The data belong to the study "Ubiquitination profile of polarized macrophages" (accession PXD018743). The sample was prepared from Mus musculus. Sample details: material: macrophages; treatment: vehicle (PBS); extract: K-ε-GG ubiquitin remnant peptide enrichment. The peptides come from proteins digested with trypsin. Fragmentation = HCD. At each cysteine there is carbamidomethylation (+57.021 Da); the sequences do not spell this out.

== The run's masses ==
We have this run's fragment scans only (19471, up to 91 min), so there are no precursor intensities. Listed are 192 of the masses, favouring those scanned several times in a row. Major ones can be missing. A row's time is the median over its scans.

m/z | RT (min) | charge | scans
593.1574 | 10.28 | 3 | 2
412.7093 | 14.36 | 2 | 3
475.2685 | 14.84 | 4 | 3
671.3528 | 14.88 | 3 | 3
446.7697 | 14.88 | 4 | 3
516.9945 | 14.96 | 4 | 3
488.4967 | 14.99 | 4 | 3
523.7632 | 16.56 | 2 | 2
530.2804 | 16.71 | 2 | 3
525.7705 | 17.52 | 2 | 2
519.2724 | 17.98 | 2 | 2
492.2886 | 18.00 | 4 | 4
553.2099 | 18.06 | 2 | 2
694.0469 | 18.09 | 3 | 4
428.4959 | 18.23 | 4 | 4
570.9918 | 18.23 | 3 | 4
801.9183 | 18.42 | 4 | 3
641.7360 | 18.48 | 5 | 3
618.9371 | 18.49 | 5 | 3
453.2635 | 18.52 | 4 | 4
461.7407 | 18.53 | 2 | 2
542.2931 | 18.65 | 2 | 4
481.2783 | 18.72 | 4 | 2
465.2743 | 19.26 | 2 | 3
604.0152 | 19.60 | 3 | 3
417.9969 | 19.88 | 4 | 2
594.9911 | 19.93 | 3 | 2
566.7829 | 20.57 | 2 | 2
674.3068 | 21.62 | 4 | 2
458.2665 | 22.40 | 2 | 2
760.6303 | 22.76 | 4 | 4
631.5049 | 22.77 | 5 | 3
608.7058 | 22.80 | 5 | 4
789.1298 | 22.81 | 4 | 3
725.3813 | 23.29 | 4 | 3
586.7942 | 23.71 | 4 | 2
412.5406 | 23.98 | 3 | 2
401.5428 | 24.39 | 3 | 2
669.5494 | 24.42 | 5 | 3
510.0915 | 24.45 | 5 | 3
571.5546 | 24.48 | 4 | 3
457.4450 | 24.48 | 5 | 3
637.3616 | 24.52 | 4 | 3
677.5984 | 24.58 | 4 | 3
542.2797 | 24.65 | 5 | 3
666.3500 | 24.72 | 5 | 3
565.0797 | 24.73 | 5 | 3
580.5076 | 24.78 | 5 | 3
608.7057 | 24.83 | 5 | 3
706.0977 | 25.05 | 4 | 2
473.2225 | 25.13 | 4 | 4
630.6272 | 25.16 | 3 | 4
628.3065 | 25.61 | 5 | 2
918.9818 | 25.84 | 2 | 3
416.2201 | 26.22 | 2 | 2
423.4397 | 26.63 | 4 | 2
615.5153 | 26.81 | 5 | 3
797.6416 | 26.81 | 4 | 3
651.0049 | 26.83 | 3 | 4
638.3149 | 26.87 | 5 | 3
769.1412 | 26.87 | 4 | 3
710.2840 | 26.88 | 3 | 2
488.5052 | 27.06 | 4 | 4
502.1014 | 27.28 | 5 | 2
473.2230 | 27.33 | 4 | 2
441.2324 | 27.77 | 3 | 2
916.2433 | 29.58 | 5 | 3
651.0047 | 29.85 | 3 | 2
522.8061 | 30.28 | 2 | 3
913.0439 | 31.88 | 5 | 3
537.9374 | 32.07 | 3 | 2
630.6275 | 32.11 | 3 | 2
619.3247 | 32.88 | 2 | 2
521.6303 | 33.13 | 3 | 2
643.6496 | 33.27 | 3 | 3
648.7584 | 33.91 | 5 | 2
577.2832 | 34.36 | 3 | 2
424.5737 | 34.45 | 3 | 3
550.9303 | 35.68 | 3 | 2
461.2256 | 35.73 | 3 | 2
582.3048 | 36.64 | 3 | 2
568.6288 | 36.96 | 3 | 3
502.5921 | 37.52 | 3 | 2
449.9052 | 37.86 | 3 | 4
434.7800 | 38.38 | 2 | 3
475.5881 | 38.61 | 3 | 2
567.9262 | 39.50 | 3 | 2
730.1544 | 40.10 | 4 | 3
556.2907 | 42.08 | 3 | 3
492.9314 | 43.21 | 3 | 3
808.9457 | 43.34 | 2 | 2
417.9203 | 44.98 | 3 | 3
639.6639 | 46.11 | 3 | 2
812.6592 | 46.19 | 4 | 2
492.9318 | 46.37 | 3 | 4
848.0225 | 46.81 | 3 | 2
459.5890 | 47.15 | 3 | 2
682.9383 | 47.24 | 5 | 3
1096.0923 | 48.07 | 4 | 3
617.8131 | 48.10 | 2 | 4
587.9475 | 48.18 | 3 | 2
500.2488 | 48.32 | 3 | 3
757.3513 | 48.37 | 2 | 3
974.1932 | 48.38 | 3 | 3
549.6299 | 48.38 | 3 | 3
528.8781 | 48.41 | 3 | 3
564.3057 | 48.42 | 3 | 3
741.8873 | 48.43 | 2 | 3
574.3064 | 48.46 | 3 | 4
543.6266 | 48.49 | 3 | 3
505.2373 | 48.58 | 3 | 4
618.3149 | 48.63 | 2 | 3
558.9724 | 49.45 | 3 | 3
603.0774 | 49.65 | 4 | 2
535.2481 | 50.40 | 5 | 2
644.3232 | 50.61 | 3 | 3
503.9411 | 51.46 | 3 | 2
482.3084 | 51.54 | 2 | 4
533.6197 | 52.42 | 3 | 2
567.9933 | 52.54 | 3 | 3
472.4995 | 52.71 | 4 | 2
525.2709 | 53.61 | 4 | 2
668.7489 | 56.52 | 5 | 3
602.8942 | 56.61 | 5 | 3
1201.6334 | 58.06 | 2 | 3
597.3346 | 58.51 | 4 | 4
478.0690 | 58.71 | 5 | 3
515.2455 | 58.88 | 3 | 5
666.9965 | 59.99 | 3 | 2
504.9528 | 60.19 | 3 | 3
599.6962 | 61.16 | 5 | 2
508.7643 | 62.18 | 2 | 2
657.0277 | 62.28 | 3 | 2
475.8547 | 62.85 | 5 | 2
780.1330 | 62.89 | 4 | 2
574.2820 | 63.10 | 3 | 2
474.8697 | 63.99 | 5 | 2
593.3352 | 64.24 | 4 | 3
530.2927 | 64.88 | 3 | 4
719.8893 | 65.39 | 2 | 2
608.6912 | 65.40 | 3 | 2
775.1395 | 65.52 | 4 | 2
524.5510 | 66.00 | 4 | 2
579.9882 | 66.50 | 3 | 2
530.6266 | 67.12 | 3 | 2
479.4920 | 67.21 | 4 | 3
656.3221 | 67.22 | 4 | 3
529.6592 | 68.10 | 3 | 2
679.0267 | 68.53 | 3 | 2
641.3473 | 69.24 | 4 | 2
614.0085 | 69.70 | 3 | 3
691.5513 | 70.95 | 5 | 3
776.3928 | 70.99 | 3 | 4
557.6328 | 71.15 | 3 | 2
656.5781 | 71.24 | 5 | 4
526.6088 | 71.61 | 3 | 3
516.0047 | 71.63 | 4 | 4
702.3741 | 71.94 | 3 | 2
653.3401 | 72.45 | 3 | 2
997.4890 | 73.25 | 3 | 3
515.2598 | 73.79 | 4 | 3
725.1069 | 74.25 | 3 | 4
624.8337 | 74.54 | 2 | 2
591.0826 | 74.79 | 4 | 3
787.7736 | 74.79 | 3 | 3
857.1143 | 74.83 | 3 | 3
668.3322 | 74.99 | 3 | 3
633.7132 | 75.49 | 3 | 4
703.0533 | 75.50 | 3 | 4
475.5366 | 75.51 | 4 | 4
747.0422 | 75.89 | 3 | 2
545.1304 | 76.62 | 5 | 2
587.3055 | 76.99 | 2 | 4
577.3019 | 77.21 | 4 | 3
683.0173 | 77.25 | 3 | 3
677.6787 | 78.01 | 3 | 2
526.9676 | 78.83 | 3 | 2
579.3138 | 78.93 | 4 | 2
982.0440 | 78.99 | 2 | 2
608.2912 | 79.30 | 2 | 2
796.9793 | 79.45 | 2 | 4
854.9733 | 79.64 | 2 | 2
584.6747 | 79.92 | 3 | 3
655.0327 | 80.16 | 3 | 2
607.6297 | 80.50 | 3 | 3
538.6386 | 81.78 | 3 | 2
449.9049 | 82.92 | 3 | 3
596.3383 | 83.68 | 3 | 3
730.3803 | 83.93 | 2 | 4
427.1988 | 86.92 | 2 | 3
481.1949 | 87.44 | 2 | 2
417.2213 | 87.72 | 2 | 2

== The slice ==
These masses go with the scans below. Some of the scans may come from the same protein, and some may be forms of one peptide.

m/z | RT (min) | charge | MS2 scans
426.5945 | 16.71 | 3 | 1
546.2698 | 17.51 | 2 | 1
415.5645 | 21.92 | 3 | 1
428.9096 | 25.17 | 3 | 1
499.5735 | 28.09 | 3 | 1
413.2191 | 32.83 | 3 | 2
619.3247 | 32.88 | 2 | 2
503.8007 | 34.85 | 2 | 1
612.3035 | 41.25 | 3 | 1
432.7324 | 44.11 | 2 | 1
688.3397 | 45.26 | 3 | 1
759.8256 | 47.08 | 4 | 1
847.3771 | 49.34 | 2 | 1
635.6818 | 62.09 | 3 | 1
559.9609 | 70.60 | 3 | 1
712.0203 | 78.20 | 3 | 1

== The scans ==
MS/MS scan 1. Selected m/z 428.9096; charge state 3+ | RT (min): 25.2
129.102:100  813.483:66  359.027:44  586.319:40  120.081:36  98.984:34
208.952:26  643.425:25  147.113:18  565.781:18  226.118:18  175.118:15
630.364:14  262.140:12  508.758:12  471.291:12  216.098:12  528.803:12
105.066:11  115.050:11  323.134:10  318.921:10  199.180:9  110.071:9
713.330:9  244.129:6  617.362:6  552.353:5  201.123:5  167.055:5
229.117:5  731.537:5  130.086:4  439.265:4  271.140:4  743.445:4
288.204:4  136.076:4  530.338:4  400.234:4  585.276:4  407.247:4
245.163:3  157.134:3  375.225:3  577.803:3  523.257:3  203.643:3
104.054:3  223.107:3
Peptide call: IDDKPVK[+114.0429]IDK, probability 0.99
Identified fragments:
m/z 129.102: y1-H2O
m/z 130.086: y1-NH3
m/z 147.113: y1
m/z 201.123: a2
m/z 229.117: b2
m/z 244.129: y2-H2O
m/z 262.140: y2
m/z 375.225: y3
m/z 407.247: y6++
m/z 439.265: int(PVK[+114.0429])
m/z 471.291: y7++
m/z 528.803: y8++
m/z 552.353: int(PVK[+114.0429]I)
m/z 577.803: y9-NH3++
m/z 586.319: y9++
m/z 617.362: y4
m/z 813.483: y6

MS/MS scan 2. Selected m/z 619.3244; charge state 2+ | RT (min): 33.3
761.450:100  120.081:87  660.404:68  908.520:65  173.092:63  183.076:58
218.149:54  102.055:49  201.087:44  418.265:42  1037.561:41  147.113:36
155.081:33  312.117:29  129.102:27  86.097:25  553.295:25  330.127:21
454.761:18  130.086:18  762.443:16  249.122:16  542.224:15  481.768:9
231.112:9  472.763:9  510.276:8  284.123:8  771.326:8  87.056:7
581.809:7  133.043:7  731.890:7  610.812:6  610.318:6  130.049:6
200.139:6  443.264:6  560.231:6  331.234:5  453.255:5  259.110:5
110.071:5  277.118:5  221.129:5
Peptide call: EAEFTK[+114.0429]SIAK, probability 0.99
Identified fragments:
m/z 86.097: immonium L/I
m/z 102.055: a1
m/z 120.081: immonium F
m/z 129.102: y1-H2O
m/z 130.086: y1-NH3
m/z 147.113: y1
m/z 173.092: a2
m/z 183.076: b2-H2O
m/z 200.139: y2-H2O
m/z 201.087: b2
m/z 218.149: y2
m/z 221.129: int(FT-CO)
m/z 231.112: int(FT-H2O)
m/z 249.122: int(FT)
m/z 259.110: int(EF-H2O)
m/z 277.118: int(EF)
m/z 312.117: b3-H2O
m/z 330.127: b3
m/z 331.234: y3
m/z 418.265: y4
m/z 443.264: int(K[+114.0429]SI)
m/z 454.761: y7++
m/z 510.276: y8-H2O++
m/z 560.231: b5-H2O
m/z 610.318: precursor-H2O++
m/z 610.812: precursor-NH3++
m/z 660.404: y5
m/z 761.450: y6
m/z 908.520: y7
m/z 1037.561: y8

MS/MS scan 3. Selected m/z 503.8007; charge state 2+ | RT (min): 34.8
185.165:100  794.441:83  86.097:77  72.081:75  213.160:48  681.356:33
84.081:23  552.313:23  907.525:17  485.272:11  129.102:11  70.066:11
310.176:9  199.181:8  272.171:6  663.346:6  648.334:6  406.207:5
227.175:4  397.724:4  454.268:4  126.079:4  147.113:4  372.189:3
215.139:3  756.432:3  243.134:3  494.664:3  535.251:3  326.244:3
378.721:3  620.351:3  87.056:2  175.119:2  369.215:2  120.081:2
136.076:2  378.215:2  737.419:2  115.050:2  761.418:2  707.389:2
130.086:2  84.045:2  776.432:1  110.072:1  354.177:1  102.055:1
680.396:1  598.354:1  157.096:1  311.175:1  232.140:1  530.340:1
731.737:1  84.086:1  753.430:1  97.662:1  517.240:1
Peptide call: VLLEK[+114.0429]YK, probability 0.99
Identified fragments:
m/z 72.081: immonium V
m/z 84.045: immonium E-H2O
m/z 84.081: immonium K-NH3
m/z 86.097: immonium L/I
m/z 102.055: immonium E
m/z 129.102: y1-H2O
m/z 130.086: y1-NH3
m/z 136.076: immonium Y
m/z 147.113: y1
m/z 185.165: a2
m/z 199.181: int(LL-CO)
m/z 213.160: b2
m/z 215.139: int(LE-CO)
m/z 227.175: int(LL)
m/z 243.134: int(LE)
m/z 310.176: y2
m/z 326.244: b3
m/z 354.177: int(EK[+114.0429]-H2O)
m/z 372.189: int(EK[+114.0429])
m/z 378.215: int(K[+114.0429]Y-CO)
m/z 397.724: y5++
m/z 406.207: int(K[+114.0429]Y)
m/z 454.268: y6++
m/z 485.272: int(LEK[+114.0429])
m/z 517.240: int(EK[+114.0429]Y-H2O)
m/z 535.251: int(EK[+114.0429]Y)
m/z 552.313: y3
m/z 598.354: int(LLEK[+114.0429])
m/z 648.334: int(LEK[+114.0429]Y)
m/z 663.346: y4-H2O
m/z 680.396: b5-NH3
m/z 681.356: y4
m/z 776.432: y5-H2O
m/z 794.441: y5
m/z 907.525: y6

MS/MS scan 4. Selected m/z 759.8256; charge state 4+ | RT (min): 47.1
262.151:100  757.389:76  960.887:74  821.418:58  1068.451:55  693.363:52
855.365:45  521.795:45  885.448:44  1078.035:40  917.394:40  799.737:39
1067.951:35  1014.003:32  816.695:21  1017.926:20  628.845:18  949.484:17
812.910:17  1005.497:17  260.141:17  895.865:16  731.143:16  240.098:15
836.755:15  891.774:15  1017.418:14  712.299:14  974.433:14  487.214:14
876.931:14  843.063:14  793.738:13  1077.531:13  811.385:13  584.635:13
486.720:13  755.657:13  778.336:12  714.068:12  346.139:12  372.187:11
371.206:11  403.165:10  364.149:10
Peptide call: ADTWDAK[+114.0429]TLMECCRPDHGYTHDSR, probability 0.85
Identified fragments:
m/z 262.151: y2
m/z 486.720: y8++
m/z 712.299: y17+++
m/z 778.336: y6
m/z 816.695: y19+++
m/z 960.887: y15++
m/z 1017.418: y16++
m/z 1017.926: y16++ M+1
m/z 1067.951: y17++
m/z 1068.451: y17++ M+1

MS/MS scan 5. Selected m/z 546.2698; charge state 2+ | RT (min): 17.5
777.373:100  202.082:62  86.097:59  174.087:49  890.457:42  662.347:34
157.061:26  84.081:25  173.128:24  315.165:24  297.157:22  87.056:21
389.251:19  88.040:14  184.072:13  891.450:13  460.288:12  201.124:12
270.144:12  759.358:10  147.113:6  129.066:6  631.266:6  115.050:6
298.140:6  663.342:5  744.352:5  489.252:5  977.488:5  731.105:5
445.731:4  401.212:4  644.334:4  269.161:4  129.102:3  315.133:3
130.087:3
Peptide call: NSLDDSAK[+114.0429]K, probability 0.99
Identified fragments:
m/z 84.081: immonium K-NH3
m/z 86.097: immonium L/I
m/z 87.056: a1
m/z 88.040: immonium D
m/z 129.102: y1-H2O
m/z 130.087: y1-NH3
m/z 147.113: y1
m/z 173.128: int(SL-CO)
m/z 174.087: a2
m/z 184.072: b2-H2O
m/z 201.124: int(SL)
m/z 202.082: b2
m/z 297.157: b3-H2O
m/z 298.140: b3-NH3
m/z 315.165: b3
m/z 389.251: y2
m/z 401.212: int(SAK[+114.0429])
m/z 445.731: y7++
m/z 460.288: y3
m/z 489.252: y8++
m/z 644.334: y5-H2O
m/z 662.347: y5
m/z 759.358: y6-H2O
m/z 777.373: y6
m/z 890.457: y7
m/z 977.488: y8

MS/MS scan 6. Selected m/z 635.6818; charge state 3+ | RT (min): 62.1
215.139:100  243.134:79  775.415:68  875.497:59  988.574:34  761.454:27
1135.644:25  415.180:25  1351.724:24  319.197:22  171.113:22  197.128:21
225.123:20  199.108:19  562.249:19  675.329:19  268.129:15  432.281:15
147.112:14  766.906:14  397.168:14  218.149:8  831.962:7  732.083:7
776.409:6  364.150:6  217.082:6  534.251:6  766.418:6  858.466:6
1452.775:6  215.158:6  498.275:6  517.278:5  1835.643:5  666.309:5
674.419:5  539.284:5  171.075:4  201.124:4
Peptide call: EIIPTSEFINSK[+114.0429]LTAK, probability 0.99
Identified fragments:
m/z 147.112: y1
m/z 171.113: int(PT-CO)
m/z 199.108: int(PT)
m/z 201.124: y2-NH3
m/z 215.139: a2
m/z 217.082: int(SE)
m/z 218.149: y2
m/z 225.123: b2-H2O
m/z 243.134: b2
m/z 319.197: y3
m/z 364.150: int(SEF)
m/z 415.180: int(PTSE)
m/z 432.281: y4
m/z 517.278: y13+++
m/z 562.249: int(PTSEF)
m/z 674.419: y5
m/z 675.329: int(PTSEFI)
m/z 761.454: y6
m/z 766.418: y13-H2O++
m/z 766.906: y13-NH3++
m/z 775.415: y13++
m/z 831.962: y14++
m/z 858.466: y7-NH3
m/z 875.497: y7
m/z 988.574: y8
m/z 1135.644: y9
m/z 1351.724: y11
m/z 1452.775: y12

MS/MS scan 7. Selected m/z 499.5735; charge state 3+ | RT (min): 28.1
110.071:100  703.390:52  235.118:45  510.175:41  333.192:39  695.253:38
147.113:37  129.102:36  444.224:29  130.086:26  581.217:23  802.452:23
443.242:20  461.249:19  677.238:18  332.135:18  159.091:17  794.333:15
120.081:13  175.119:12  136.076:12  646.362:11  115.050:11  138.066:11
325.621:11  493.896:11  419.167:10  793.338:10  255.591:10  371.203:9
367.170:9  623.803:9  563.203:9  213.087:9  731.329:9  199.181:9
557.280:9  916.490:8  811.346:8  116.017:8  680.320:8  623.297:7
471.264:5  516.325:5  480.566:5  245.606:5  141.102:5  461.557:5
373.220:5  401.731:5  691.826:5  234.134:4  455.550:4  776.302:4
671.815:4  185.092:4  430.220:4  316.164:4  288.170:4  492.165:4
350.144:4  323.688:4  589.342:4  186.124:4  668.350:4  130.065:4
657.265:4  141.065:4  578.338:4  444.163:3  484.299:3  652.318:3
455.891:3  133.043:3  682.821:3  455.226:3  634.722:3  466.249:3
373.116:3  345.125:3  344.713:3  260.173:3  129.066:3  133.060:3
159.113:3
Peptide call: HPDCANVK[+114.0429]QWK, probability 0.99
Identified fragments:
m/z 110.071: immonium H
m/z 129.102: y1-H2O
m/z 130.086: y1-NH3
m/z 133.043: immonium C(cam)
m/z 147.113: y1
m/z 159.091: immonium W
m/z 185.092: int(PD-CO)
m/z 213.087: int(PD)
m/z 235.118: b2
m/z 255.591: b4++
m/z 316.164: y2-NH3
m/z 332.135: b3-H2O
m/z 333.192: y2
m/z 350.144: b3
m/z 371.203: int(K[+114.0429]Q)
m/z 373.116: int(PDC)
m/z 401.731: y5++
m/z 444.224: y3-NH3
m/z 461.249: y3
m/z 492.165: b4-H2O
m/z 493.896: precursor-NH3+++
m/z 510.175: b4
m/z 557.280: int(K[+114.0429]QW)
m/z 563.203: b5-H2O
m/z 581.217: b5
m/z 623.297: y9-NH3++
m/z 623.803: y9-NH3++ M+1
m/z 657.265: int(PDCANV)
m/z 671.815: y10-NH3++
m/z 677.238: b6-H2O
m/z 680.320: y10++
m/z 695.253: b6
m/z 703.390: y4
m/z 776.302: b7-H2O
m/z 794.333: b7
m/z 802.452: y5
m/z 916.490: y6

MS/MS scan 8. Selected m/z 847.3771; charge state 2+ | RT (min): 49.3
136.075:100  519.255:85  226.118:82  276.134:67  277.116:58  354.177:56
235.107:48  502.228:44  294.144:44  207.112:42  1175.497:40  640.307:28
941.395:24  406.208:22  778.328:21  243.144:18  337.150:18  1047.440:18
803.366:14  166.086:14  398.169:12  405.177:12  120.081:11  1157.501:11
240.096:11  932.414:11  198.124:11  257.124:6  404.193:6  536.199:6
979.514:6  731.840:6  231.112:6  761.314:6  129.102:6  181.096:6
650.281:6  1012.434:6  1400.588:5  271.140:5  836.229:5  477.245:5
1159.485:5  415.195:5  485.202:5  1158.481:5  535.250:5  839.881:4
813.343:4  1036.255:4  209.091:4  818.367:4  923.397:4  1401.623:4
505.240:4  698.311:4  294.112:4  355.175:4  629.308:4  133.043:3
Peptide call: unidentified

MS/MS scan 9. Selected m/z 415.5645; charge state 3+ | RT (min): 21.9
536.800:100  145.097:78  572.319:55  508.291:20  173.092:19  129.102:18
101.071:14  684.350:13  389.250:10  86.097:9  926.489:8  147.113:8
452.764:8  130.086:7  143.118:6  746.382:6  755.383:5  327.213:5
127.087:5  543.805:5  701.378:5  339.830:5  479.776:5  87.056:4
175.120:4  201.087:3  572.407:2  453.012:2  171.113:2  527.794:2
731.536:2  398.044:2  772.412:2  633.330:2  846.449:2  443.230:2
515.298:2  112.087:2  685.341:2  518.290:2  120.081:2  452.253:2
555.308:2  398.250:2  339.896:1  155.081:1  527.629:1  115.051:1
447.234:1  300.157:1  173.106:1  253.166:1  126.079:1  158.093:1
Peptide call: TAGLRPMEK[+114.0429]K, probability 0.99
Identified fragments:
m/z 86.097: immonium L/I
m/z 112.087: immonium R-NH3
m/z 129.102: y1-H2O
m/z 130.086: y1-NH3
m/z 143.118: int(GL-CO)
m/z 145.097: a2
m/z 147.113: y1
m/z 155.081: b2-H2O
m/z 171.113: int(GL)
m/z 173.092: b2
m/z 327.213: int(GLR)
m/z 389.250: y2
m/z 398.250: int(AGLR)
m/z 443.230: y6-NH3++
m/z 508.291: y7++
m/z 518.290: y3
m/z 527.794: y8-H2O++
m/z 536.800: y8++
m/z 572.319: y9++
m/z 746.382: y5

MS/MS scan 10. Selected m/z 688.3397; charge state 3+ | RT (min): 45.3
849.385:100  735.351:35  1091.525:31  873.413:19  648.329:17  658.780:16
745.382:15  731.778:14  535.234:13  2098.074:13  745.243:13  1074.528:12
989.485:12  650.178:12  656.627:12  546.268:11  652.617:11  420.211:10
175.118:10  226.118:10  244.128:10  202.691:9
Peptide call: IDKWDGSAVK[+114.0429]NSLDDSAK, probability 0.90
Identified fragments:
m/z 244.128: int(DK)
m/z 420.211: y4
m/z 535.234: y5
m/z 546.268: y9++
m/z 648.329: y6
m/z 735.351: y7
m/z 849.385: y8
m/z 873.413: b8
m/z 1091.525: y9

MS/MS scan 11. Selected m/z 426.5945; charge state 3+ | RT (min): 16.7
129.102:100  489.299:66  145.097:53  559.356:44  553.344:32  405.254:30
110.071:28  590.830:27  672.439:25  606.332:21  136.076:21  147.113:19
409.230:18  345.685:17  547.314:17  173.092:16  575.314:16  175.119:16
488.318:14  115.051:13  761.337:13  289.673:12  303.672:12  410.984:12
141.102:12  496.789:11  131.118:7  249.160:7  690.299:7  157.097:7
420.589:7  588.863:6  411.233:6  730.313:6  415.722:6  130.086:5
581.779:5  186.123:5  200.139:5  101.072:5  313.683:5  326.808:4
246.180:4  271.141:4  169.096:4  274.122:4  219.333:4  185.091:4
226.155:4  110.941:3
Peptide call: TAKPAHIAK[+114.0429]VK, probability 0.99
Identified fragments:
m/z 110.071: immonium H
m/z 129.102: y1-H2O
m/z 130.086: y1-NH3
m/z 141.102: int(PA-CO)
m/z 145.097: a2
m/z 147.113: y1
m/z 169.096: int(PA)
m/z 173.092: b2
m/z 200.139: int(AK)
m/z 226.155: int(KP)
m/z 246.180: y2
m/z 303.672: b6++
m/z 405.254: y6++
m/z 420.589: precursor-H2O+++
m/z 488.318: y3
m/z 489.299: y8++
m/z 553.344: y9++
m/z 559.356: y4
m/z 588.863: y10++
m/z 606.332: b6
m/z 672.439: y5

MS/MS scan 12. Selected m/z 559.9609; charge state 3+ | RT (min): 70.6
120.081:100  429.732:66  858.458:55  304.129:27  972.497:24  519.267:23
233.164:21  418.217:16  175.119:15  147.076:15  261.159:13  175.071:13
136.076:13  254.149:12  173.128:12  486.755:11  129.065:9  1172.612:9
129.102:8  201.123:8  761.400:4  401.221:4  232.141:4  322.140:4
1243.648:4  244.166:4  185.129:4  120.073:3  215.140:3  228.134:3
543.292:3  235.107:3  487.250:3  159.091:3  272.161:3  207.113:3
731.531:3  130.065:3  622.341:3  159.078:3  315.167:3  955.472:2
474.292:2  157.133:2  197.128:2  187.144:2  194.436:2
Peptide call: SSFLASLNPK[+114.0429]TWGR, probability 0.99
Identified fragments:
m/z 120.081: immonium F
m/z 147.076: a2
m/z 157.133: int(LA-CO)
m/z 159.078: int(AS)
m/z 159.091: immonium W
m/z 173.128: int(SL-CO)
m/z 175.071: b2
m/z 175.119: y1
m/z 185.129: int(LA)
m/z 201.123: int(SL)
m/z 207.113: int(SF-CO)
m/z 228.134: int(LN)
m/z 232.141: y2
m/z 233.164: int(FL-CO)
m/z 235.107: int(SF)
m/z 254.149: int(LAS-H2O)
m/z 261.159: int(FL)
m/z 272.161: int(LAS)
m/z 304.129: b3-H2O
m/z 315.167: int(SLN)
m/z 322.140: b3
m/z 418.217: y3
m/z 429.732: y6++
m/z 486.755: y7++
m/z 519.267: y4
m/z 543.292: y8++
m/z 622.341: y10++
m/z 761.400: y5
m/z 858.458: y6
m/z 955.472: y7-NH3
m/z 972.497: y7
m/z 1172.612: y9
m/z 1243.648: y10

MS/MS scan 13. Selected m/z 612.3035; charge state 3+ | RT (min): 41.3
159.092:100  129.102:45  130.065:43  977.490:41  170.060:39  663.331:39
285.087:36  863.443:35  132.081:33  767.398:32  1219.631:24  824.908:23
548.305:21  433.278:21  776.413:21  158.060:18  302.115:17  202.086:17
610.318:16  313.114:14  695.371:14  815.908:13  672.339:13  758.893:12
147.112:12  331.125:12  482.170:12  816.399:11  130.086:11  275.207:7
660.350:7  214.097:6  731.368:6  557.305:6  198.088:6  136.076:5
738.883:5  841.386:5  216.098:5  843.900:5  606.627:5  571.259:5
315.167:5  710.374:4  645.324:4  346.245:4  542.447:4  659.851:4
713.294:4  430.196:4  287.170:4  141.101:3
Peptide call: WDGSAVK[+114.0429]NSLDDSAKK, probability 0.99
Identified fragments:
m/z 129.102: y1-H2O
m/z 130.086: y1-NH3
m/z 147.112: y1
m/z 159.092: immonium W
m/z 198.088: int(GSA-H2O)
m/z 216.098: int(GSA)
m/z 275.207: y2
m/z 287.170: int(SAK)
m/z 302.115: b2
m/z 315.167: int(NSL)
m/z 331.125: int(DGSA)
m/z 346.245: y3
m/z 430.196: int(NSLD)
m/z 433.278: y4
m/z 548.305: y5
m/z 557.305: int(K[+114.0429]NSL)
m/z 606.627: precursor-NH3+++
m/z 610.318: y10++
m/z 645.324: y6-H2O
m/z 659.851: y11++
m/z 663.331: y6
m/z 695.371: y12++
m/z 738.883: y13++
m/z 767.398: y14++
m/z 776.413: y7
m/z 815.908: y15-H2O++
m/z 816.399: y15-NH3++
m/z 824.908: y15++
m/z 841.386: b7-NH3
m/z 863.443: y8
m/z 977.490: y9
m/z 1219.631: y10

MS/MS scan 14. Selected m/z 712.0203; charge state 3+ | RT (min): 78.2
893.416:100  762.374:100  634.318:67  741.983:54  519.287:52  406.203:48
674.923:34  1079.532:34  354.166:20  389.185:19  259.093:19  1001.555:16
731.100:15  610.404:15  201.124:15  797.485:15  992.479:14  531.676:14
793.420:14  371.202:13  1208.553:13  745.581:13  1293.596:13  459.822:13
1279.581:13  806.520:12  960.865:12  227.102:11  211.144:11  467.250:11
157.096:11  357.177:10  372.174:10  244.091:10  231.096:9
Peptide call: EELLK[+114.0429]QAESVMQDLGSSR, probability 0.99
Identified fragments:
m/z 231.096: a2
m/z 244.091: int(QD)
m/z 259.093: b2
m/z 354.166: b3-H2O
m/z 357.177: int(QDL)
m/z 371.202: int(K[+114.0429]Q)
m/z 372.174: b3
m/z 389.185: y4-NH3
m/z 406.203: y4
m/z 467.250: b4-H2O
m/z 519.287: y5
m/z 634.318: y6
m/z 762.374: y7
m/z 893.416: y8
m/z 992.479: y9
m/z 1079.532: y10
m/z 1208.553: y11
m/z 1279.581: y12

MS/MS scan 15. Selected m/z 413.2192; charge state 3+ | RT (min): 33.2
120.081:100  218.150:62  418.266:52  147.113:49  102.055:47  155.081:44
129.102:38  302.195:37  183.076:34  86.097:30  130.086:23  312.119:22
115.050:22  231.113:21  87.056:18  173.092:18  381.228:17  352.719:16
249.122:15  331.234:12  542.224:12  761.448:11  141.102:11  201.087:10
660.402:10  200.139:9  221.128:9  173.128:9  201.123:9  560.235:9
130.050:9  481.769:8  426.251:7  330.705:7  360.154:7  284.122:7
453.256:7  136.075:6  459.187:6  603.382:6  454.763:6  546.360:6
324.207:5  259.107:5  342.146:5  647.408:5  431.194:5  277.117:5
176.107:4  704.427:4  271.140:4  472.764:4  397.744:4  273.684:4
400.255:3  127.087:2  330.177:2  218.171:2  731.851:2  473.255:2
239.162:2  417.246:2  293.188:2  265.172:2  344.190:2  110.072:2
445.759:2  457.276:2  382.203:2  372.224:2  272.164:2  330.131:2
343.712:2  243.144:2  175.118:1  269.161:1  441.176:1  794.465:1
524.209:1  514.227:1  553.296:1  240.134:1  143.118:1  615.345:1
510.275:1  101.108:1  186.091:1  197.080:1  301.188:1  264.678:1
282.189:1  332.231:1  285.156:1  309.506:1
The same neutral mass as scan 2, in a different charge state and at about the same time. The peaks in common include scan 2's b3, y1, y2, y3, y4, y5, y6 and y7++.
Peptide call: EAEFTK[+114.0429]SIAK, probability 0.99
Identified fragments:
m/z 86.097: immonium L/I
m/z 101.108: immonium K
m/z 102.055: a1
m/z 120.081: immonium F
m/z 129.102: y1-H2O
m/z 130.086: y1-NH3
m/z 147.113: y1
m/z 173.092: a2
m/z 183.076: b2-H2O
m/z 200.139: y2-H2O
m/z 201.087: b2
m/z 201.123: y2-NH3
m/z 218.150: y2
m/z 221.128: int(FT-CO)
m/z 231.113: int(FT-H2O)
m/z 249.122: int(FT)
m/z 259.107: int(EF-H2O)
m/z 277.117: int(EF)
m/z 312.119: b3-H2O
m/z 330.131: b3
m/z 330.177: int(K[+114.0429]S)
m/z 330.705: y5++
m/z 331.234: y3
m/z 344.190: int(TK[+114.0429])
m/z 372.224: y6-H2O++
m/z 381.228: y6++
m/z 400.255: y4-H2O
m/z 418.266: y4
m/z 445.759: y7-H2O++
m/z 454.763: y7++
m/z 459.187: b4-H2O
m/z 510.275: y8-H2O++
m/z 560.235: b5-H2O
m/z 660.402: y5
m/z 761.448: y6

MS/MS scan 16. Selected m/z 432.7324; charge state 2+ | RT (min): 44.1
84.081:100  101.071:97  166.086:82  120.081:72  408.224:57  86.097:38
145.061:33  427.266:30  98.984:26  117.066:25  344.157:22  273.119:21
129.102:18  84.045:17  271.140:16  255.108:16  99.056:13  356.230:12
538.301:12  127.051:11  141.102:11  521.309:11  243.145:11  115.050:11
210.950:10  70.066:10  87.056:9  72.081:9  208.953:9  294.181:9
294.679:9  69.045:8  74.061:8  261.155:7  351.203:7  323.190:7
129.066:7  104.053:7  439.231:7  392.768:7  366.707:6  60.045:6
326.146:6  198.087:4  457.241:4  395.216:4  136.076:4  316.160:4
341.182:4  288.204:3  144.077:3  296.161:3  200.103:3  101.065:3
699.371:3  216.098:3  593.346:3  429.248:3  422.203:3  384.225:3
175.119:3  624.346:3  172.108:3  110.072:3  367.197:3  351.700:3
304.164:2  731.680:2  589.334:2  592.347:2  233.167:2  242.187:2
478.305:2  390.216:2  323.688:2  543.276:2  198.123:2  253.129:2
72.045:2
Peptide call: GSQALK[+114.0429]F, probability 0.98
Identified fragments:
m/z 60.045: immonium S
m/z 84.045: immonium Q-NH3
m/z 86.097: immonium L/I
m/z 101.071: immonium Q
m/z 117.066: a2
m/z 120.081: immonium F
m/z 127.051: b2-H2O
m/z 145.061: b2
m/z 166.086: y1
m/z 172.108: int(QA-CO)
m/z 198.087: int(SQ-H2O)
m/z 200.103: int(QA)
m/z 216.098: int(SQ)
m/z 255.108: b3-H2O
m/z 273.119: b3
m/z 316.160: a4
m/z 326.146: b4-H2O
m/z 344.157: b4
m/z 356.230: int(LK[+114.0429])
m/z 390.216: y2-H2O
m/z 395.216: y6-H2O++
m/z 408.224: y2
m/z 427.266: int(ALK[+114.0429])
m/z 429.248: a5
m/z 439.231: b5-H2O
m/z 457.241: b5
m/z 521.309: y3
m/z 592.347: y4
m/z 699.371: b6

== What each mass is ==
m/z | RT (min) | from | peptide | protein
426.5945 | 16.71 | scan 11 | TAKPAHIAK[+114.0429]VK | Trip12
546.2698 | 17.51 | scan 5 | NSLDDSAK[+114.0429]K | Spcs2
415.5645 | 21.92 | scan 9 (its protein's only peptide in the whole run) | TAGLRPMEK[+114.0429]K | Nmt1 (rests on one peptide)
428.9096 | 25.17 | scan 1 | IDDKPVK[+114.0429]IDK | Spcs2
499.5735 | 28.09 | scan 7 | HPDCANVK[+114.0429]QWK | Trip12
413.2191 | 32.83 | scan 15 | EAEFTK[+114.0429]SIAK | Spcs2
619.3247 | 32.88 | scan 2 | EAEFTK[+114.0429]SIAK | Spcs2
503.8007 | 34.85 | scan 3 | VLLEK[+114.0429]YK | Spcs2
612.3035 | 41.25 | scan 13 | WDGSAVK[+114.0429]NSLDDSAKK | Spcs2
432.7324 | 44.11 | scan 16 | GSQALK[+114.0429]F | Trip12
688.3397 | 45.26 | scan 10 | IDKWDGSAVK[+114.0429]NSLDDSAK | Spcs2
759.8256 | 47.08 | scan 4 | ADTWDAK[+114.0429]TLMECCRPDHGYTHDSR | Trip12
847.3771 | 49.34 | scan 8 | unknown | -
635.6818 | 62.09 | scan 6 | EIIPTSEFINSK[+114.0429]LTAK | Trip12
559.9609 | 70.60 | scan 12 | SSFLASLNPK[+114.0429]TWGR | Trip12
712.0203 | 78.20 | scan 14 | EELLK[+114.0429]QAESVMQDLGSSR | Trip12

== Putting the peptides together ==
- Scans 1, 2, 3, 5, 10, 13 and 15: 6 peptides of Signal peptidase complex subunit 2 (Spcs2, Q9CYN2). These scans cover residues 41-73 and 186-195 of its 226 residues.
- Scans 4, 6, 7, 11, 12, 14 and 16: 7 peptides of E3 ubiquitin-protein ligase TRIP12 (Trip12, G5E870). These scans cover residues 1072-1085, 1287-1293, 1306-1316, 1529-1544, 1629-1646, 1717-1727 and 1904-1927 of its 2025 residues.